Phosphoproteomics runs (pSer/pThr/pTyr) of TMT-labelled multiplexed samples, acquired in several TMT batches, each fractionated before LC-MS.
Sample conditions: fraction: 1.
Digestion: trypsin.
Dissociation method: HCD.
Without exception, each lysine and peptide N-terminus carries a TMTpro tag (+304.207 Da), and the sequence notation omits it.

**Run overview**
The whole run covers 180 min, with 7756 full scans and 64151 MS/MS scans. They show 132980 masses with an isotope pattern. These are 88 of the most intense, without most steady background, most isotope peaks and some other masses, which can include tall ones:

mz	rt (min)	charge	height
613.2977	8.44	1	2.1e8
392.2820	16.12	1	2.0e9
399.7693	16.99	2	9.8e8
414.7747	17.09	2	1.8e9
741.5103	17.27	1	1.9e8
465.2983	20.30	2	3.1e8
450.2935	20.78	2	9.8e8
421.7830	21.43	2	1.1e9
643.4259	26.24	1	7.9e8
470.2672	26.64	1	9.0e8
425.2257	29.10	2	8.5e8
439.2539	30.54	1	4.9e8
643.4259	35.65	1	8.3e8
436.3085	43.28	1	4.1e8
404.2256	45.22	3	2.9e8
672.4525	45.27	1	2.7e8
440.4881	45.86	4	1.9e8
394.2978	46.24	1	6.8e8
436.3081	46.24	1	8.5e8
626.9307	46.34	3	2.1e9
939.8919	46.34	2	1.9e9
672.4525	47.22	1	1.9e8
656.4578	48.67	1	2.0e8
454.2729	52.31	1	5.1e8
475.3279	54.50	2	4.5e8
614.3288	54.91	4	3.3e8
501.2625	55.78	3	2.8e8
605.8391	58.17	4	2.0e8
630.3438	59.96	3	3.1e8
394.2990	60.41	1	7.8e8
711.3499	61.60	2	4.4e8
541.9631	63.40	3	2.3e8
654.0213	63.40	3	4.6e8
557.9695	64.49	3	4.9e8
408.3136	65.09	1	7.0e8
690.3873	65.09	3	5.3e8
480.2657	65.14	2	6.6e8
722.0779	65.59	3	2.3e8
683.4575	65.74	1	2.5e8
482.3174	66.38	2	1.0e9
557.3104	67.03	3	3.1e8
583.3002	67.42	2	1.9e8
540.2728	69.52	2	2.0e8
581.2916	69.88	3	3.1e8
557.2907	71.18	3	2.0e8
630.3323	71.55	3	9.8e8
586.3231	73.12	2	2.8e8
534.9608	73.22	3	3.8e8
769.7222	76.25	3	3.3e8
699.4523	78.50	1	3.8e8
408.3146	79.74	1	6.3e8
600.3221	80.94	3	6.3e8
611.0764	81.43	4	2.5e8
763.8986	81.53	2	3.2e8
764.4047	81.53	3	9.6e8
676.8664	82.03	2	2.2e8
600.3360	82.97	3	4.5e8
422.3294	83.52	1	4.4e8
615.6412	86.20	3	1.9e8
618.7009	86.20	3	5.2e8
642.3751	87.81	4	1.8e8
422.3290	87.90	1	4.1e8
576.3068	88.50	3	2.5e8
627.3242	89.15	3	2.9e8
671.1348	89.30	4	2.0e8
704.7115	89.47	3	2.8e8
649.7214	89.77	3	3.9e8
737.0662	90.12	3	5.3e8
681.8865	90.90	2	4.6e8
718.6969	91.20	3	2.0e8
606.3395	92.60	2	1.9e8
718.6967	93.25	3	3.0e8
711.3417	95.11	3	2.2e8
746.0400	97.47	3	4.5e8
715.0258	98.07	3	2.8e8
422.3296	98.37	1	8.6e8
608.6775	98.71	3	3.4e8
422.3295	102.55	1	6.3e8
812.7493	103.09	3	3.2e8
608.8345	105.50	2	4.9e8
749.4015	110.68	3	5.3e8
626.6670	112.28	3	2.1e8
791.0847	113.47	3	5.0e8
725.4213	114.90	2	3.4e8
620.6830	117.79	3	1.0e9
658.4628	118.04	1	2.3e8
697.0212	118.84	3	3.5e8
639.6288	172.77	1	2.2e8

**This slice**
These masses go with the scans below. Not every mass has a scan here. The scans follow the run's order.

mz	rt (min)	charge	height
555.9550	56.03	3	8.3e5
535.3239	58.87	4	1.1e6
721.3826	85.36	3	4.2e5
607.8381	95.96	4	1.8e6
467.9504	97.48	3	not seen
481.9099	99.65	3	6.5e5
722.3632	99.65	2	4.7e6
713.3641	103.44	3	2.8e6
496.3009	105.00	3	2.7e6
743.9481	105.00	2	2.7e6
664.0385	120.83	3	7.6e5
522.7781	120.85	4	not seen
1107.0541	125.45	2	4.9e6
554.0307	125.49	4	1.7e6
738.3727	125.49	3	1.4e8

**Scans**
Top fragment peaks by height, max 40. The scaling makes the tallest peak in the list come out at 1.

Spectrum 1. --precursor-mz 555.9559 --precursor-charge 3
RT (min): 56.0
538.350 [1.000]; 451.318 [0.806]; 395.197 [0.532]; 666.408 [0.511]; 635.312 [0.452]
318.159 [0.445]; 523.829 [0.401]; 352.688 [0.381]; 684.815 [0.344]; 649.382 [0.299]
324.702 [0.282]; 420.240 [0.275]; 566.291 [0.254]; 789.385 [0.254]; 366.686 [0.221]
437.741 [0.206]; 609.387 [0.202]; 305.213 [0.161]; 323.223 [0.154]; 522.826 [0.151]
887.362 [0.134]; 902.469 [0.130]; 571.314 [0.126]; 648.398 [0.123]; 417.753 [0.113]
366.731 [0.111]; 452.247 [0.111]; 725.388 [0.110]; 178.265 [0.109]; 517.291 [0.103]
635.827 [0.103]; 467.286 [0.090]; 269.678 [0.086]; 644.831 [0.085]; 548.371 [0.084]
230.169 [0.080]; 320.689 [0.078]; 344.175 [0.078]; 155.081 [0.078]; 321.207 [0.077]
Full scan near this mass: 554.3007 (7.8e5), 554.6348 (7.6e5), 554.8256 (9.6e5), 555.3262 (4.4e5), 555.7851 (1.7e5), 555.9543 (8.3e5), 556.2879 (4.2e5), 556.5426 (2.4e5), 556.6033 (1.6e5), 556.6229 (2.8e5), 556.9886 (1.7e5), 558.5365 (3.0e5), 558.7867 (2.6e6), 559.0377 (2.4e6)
Possible peptides:
- M(+15.99)NS(+79.97)PGLQSK (99%)
Explained peaks:
y1: 451.32
y2: 538.35
y2²⁺: 269.68
y3: 666.41
y6²⁺: 467.29
b1: 452.25
b2: 566.29
b5: 887.36
y3-H2O: 648.40
y3-NH3: 649.38
y3-H2O²⁺: 324.70
b3-H3PO4: 635.31
b5-H3PO4: 789.39
b6-H3PO4: 902.47
int PG: 155.08
tag ion: 305.21

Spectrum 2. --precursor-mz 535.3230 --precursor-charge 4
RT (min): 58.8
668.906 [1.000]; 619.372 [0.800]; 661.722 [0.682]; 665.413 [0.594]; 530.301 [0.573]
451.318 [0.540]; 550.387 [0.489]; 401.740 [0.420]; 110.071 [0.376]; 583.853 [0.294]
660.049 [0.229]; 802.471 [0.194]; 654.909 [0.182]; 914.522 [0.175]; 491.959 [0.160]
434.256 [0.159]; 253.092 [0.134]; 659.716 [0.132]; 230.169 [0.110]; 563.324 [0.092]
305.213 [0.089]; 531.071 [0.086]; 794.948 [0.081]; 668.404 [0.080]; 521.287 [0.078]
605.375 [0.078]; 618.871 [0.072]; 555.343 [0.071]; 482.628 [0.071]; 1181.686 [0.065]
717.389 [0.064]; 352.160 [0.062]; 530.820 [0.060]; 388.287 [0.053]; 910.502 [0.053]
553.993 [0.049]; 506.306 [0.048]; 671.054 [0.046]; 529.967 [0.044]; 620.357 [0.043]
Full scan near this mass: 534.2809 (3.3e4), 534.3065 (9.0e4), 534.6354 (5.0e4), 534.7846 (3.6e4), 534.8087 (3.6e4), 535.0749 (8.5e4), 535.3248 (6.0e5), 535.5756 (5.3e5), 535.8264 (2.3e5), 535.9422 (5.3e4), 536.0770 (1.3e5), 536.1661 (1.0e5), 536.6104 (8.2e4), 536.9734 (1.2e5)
Possible peptides:
- ESVGKGAVHDVK (99%)
Explained peaks:
y1: 451.32
y2: 550.39
y3: 665.41
y4: 802.47
y4²⁺: 401.74
b1: 434.26
b2: 521.29
b3: 620.36
b5²⁺: 555.34
b6²⁺: 583.85
b7²⁺: 619.37
b8²⁺: 668.91
b9³⁺: 491.96
b10²⁺: 794.95
b10³⁺: 530.30
b11³⁺: 563.32
parent-H2O⁴⁺: 530.82
parent-NH3⁴⁺: 531.07
int HD: 253.09
int VHD: 352.16
imm. H: 110.07
tag ion: 305.21

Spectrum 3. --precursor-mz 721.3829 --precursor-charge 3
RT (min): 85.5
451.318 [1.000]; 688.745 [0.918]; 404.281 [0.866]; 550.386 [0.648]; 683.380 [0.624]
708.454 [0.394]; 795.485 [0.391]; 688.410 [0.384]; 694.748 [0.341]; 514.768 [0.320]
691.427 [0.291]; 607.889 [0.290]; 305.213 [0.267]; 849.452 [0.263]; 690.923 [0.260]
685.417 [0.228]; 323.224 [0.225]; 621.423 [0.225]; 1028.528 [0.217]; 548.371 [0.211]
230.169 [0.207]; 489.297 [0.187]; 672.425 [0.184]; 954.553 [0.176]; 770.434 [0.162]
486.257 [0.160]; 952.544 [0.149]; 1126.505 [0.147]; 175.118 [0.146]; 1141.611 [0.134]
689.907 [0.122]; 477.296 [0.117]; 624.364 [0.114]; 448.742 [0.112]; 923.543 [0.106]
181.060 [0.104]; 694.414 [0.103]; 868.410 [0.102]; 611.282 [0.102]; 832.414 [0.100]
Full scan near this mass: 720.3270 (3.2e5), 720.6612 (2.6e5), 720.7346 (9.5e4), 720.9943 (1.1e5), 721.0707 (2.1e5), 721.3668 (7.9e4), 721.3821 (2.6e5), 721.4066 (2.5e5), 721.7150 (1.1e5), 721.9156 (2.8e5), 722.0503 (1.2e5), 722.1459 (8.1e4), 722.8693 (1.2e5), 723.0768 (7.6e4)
Possible peptides:
- VPS(+79.97)AESGGGLQSSAVK (95%)
Explained peaks:
y1: 451.32
y2: 550.39
y3: 621.42
y4: 708.45
y5: 795.49
y6: 923.54
b1: 404.28
b5: 868.41
b9: 1126.51
y4-NH3: 691.43
b5-H3PO4: 770.43
b9-H3PO4: 1028.53
b10-H3PO4: 1141.61
tag ion: 305.21

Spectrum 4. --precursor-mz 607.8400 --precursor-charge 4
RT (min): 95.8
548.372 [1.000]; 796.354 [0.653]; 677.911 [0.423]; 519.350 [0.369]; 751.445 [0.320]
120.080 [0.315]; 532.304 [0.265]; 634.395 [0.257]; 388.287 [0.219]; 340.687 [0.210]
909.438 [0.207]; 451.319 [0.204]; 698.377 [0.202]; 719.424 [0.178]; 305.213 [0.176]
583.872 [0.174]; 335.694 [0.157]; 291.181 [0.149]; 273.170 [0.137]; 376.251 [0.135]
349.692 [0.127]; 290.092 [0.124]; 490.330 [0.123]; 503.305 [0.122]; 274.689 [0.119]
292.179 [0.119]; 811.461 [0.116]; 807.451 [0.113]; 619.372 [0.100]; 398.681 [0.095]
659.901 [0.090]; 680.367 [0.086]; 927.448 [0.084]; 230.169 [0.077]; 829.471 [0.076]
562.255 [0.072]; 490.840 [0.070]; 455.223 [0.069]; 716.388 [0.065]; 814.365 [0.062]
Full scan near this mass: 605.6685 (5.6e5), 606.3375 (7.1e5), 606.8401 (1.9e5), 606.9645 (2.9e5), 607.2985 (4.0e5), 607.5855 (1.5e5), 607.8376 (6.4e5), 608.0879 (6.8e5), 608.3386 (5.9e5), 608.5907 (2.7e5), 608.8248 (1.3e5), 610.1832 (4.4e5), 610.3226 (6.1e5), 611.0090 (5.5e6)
Possible peptides:
- ASS(+79.97)PSLFSTEGKPK (80%)
- AS(+79.97)SPSLFSTEGKPK (15%)
The fragments leave the site open.
Explained peaks for the first candidate:
y1: 451.32
y2: 548.37
y2²⁺: 274.69
y3²⁺: 490.84
y4²⁺: 519.35
y5²⁺: 583.87
y6²⁺: 634.40
y7²⁺: 677.91
y8²⁺: 751.45
b1: 376.25
b5: 814.37
b6: 927.45
b3-H3PO4: 532.30
b5-H3PO4: 716.39
b5-H2O: 796.35
b6-H3PO4: 829.47
b6-H2O: 909.44
int GK: 490.33
int EGK: 619.37
imm. F: 120.08
tag ion: 305.21

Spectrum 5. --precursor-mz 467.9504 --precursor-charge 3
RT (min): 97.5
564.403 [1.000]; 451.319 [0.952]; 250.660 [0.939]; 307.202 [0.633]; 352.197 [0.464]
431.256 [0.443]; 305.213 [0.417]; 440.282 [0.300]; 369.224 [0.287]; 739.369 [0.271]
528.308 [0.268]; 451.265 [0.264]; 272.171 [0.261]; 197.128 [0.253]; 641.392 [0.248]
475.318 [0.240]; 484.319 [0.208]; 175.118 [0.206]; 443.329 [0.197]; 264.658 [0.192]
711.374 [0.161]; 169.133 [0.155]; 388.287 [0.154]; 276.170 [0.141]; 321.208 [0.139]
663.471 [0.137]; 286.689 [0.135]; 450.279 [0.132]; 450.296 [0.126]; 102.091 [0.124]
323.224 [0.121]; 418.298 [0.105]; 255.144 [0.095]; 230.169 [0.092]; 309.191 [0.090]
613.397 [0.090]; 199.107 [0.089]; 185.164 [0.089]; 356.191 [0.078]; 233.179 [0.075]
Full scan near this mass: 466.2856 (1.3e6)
Possible peptides:
- GS(+79.97)PLVLK (98%)
Explained peaks:
y1: 451.32
y2: 564.40
y3: 663.47
b4: 739.37
b2-H3PO4: 431.26
b3-H3PO4: 528.31
b4-H3PO4: 641.39
a4: 711.37
tag ion: 305.21

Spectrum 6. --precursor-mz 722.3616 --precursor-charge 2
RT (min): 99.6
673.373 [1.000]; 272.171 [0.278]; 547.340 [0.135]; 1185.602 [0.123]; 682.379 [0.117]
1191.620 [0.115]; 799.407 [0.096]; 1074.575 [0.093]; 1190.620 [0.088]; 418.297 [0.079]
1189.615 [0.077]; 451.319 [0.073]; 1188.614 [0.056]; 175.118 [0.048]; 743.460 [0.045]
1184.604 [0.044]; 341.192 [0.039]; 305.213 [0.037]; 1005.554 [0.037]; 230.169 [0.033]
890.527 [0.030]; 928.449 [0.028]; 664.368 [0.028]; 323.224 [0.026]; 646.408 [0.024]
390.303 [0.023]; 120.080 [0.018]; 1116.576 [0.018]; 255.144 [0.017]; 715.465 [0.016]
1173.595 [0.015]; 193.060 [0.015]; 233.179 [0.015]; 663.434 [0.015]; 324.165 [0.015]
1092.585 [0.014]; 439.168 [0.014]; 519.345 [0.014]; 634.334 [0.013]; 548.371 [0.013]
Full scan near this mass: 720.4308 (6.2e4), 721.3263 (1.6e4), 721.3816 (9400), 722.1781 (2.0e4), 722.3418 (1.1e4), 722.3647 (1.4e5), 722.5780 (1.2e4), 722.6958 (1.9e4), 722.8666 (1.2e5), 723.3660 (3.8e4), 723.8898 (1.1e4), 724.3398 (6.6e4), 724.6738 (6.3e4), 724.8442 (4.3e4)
Possible peptides:
- LEPVFDS(+79.97)PR (99%)
Explained peaks:
y1: 175.12
y2: 272.17
y3: 439.17
b1: 418.30
b2: 547.34
b4: 743.46
b5: 890.53
b6: 1005.55
y2-NH3: 255.14
y3-H3PO4: 341.19
y7-H3PO4: 799.41
y8-H3PO4: 928.45
b7-H3PO4: 1074.58
a1: 390.30
a2: 519.35
a4: 715.47
parent-H3PO4²⁺: 673.37
imm. F: 120.08
tag ion: 305.21

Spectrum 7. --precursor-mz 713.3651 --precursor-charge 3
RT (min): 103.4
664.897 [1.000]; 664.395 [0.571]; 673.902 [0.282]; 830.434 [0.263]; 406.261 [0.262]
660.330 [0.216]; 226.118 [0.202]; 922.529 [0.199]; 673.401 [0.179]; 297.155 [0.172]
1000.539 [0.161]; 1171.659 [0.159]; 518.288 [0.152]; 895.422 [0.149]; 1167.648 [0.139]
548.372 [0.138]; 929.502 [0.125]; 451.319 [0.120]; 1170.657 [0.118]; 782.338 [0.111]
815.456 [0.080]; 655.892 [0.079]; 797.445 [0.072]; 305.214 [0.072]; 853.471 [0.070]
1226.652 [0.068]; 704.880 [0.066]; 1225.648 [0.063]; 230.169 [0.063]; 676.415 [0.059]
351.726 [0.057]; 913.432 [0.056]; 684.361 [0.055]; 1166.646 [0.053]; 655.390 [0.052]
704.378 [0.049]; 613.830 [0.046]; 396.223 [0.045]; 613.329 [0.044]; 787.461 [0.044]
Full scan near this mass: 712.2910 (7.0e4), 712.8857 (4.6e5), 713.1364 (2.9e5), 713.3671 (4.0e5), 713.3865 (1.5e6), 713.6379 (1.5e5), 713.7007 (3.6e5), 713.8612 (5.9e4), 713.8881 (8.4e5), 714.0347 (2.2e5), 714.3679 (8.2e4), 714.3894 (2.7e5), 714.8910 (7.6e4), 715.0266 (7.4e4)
Possible peptides:
- SGS(+79.97)PSLPQAVGLPSEATR (85%)
- something else (15%)
Explained peaks:
y6: 660.33
y8: 830.43
y9: 929.50
y10: 1000.54
y12: 1225.65
y12²⁺: 613.33
b6: 913.43
y14-H2O²⁺: 704.38
y14-NH3²⁺: 704.88
b3-H3PO4: 518.29
b5-H2O: 782.34
b6-H3PO4: 815.46
b6-H2O: 895.42
int PQA: 297.16
int PQAV: 396.22
tag ion: 305.21
y12²⁺ isotope: 613.83
y12 isotope: 1226.65

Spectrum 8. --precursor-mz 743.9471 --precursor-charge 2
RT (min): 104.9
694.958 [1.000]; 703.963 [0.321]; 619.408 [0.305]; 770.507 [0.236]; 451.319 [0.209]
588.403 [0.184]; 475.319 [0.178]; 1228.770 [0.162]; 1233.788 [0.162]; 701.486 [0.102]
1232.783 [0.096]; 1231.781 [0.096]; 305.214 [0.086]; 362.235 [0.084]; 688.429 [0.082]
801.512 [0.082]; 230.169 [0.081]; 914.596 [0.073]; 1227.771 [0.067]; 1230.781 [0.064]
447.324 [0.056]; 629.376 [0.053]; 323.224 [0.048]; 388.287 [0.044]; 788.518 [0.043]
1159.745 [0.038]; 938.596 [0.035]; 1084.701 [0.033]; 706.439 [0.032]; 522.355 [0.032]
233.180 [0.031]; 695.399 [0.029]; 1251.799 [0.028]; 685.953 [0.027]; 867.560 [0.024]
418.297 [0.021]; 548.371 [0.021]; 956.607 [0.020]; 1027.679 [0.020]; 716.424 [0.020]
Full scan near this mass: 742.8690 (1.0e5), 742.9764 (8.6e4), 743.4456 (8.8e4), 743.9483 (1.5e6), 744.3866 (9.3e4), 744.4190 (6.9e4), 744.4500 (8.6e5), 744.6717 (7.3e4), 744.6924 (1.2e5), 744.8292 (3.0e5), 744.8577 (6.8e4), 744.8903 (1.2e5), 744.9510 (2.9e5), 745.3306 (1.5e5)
Possible peptides:
- GILIS(+79.97)PAK (98%)
Explained peaks:
y1: 451.32
y2: 522.36
y3: 619.41
b1: 362.24
b2: 475.32
b3: 588.40
b4: 701.49
y4-H3PO4: 688.43
y5-H3PO4: 801.51
y6-H3PO4: 914.60
y7-H3PO4: 1027.68
b5-H3PO4: 770.51
b6-H3PO4: 867.56
b7-H3PO4: 938.60
a2: 447.32
parent-H3PO4²⁺: 694.96
tag ion: 305.21

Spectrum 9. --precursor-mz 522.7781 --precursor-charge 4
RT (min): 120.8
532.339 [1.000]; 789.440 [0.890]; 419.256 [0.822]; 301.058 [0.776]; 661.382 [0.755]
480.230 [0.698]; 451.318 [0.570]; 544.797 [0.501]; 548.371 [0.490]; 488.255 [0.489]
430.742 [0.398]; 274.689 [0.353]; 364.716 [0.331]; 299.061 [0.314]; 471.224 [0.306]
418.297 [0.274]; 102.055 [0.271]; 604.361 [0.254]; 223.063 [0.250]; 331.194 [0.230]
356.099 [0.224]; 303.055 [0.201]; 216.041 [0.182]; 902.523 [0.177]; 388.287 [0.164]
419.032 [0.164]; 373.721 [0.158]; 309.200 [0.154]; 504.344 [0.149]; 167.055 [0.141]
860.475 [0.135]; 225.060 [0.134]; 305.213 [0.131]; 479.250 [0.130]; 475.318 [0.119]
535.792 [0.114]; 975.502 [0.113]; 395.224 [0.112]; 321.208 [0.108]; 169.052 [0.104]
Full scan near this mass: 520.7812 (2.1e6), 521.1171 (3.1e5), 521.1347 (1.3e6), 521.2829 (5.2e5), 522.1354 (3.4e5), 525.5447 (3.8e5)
Possible peptides:
- NLEQILN(+0.98)GGES(+79.97)PK (90%)
Explained peaks:
y1: 451.32
y2: 548.37
y2²⁺: 274.69
b1: 419.26
b2: 532.34
b3: 661.38
b4: 789.44
b5: 902.52
y3-H3PO4²⁺: 309.20
y4-H3PO4²⁺: 373.72
y6-H3PO4: 860.48
y6-H3PO4²⁺: 430.74
y7-H3PO4: 975.50
y7-H3PO4²⁺: 488.26
y8-H3PO4²⁺: 544.80
a2: 504.34
imm. E: 102.06
tag ion: 305.21

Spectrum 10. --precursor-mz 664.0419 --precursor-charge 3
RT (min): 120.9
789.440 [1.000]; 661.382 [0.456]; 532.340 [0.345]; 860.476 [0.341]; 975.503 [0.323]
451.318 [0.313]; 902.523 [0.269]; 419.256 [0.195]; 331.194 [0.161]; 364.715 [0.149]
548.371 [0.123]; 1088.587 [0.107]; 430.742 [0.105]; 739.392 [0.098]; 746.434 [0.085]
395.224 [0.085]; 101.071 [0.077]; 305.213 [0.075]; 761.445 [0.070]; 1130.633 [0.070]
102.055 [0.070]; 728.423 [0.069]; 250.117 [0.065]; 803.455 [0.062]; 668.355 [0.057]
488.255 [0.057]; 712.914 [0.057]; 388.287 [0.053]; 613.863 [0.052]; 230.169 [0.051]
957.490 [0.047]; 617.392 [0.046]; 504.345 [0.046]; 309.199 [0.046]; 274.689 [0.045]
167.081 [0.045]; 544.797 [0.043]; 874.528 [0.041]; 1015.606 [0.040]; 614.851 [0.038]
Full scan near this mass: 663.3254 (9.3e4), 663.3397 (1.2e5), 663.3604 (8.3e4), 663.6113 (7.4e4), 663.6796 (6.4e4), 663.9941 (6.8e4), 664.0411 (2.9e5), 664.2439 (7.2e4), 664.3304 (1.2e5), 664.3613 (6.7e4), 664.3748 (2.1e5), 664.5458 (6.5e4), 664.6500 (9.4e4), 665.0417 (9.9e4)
Against scan 9, the neutral mass is about 97.98 Da lighter. Recurring here: scan 9's b1, b2, b3, b4, b5, y1, y2 and y2²⁺.
Possible peptides:
- NLEQILN(-17.03)GGESPK (75%)
- something else (25%)
Explained peaks:
y1: 451.32
y2: 548.37
y2²⁺: 274.69
y7: 975.50
y7²⁺: 488.26
y8: 1088.59
y8²⁺: 544.80
b1: 419.26
b2: 532.34
b3: 661.38
b4: 789.44
b5: 902.52
b6: 1015.61
y3-H2O: 617.39
y3-H2O²⁺: 309.20
y4-H2O: 746.43
y5-H2O: 803.46
y6-H2O: 860.48
y6-H2O²⁺: 430.74
y7-H2O: 957.49
a2: 504.35
a4: 761.45
a5: 874.53
imm. Q: 101.07
imm. E: 102.06
tag ion: 305.21

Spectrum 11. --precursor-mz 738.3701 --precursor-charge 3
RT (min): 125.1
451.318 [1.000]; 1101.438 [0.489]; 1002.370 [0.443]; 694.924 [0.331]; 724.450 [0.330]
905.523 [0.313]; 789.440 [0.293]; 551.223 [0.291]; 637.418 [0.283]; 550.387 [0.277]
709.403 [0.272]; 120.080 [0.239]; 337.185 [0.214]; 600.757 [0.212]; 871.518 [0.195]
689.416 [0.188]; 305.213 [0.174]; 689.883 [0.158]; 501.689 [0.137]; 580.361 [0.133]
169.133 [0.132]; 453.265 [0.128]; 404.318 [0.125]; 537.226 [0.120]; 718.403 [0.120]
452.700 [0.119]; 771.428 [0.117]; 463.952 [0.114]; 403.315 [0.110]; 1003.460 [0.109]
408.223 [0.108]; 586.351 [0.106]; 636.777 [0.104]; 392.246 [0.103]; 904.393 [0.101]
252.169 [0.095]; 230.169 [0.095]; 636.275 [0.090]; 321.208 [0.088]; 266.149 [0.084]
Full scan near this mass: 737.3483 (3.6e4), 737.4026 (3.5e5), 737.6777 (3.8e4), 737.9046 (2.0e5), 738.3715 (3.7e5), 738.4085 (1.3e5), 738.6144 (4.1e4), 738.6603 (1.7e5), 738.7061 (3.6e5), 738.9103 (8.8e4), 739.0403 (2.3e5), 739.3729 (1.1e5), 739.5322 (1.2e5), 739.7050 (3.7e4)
Possible peptides:
- NS(+79.97)EDDGVVAAFSSVK (85%)
- something else (15%)
Explained peaks:
y1: 451.32
y2: 550.39
y3: 637.42
y4: 724.45
y5: 871.52
b6: 1002.37
b7: 1101.44
b6-H3PO4: 904.39
b7-H3PO4: 1003.46
imm. F: 120.08
tag ion: 305.21

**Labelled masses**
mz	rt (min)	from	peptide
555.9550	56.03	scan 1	M(+15.99)NS(+79.97)PGLQSK
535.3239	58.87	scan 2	ESVGKGAVHDVK
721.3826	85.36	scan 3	VPS(+79.97)AESGGGLQSSAVK
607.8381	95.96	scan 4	ASS(+79.97)PSLFSTEGKPK (site uncertain)
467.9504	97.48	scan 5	GS(+79.97)PLVLK
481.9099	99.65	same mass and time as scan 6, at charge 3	LEPVFDS(+79.97)PR
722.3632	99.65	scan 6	LEPVFDS(+79.97)PR
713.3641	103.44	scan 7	SGS(+79.97)PSLPQAVGLPSEATR
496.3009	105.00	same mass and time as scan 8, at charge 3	GILIS(+79.97)PAK
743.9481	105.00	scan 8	GILIS(+79.97)PAK
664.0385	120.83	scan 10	NLEQILN(-17.03)GGESPK (uncertain)
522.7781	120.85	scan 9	NLEQILN(+0.98)GGES(+79.97)PK
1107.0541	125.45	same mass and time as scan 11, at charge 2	NS(+79.97)EDDGVVAAFSSVK
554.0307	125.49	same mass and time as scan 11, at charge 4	NS(+79.97)EDDGVVAAFSSVK
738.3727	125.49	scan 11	NS(+79.97)EDDGVVAAFSSVK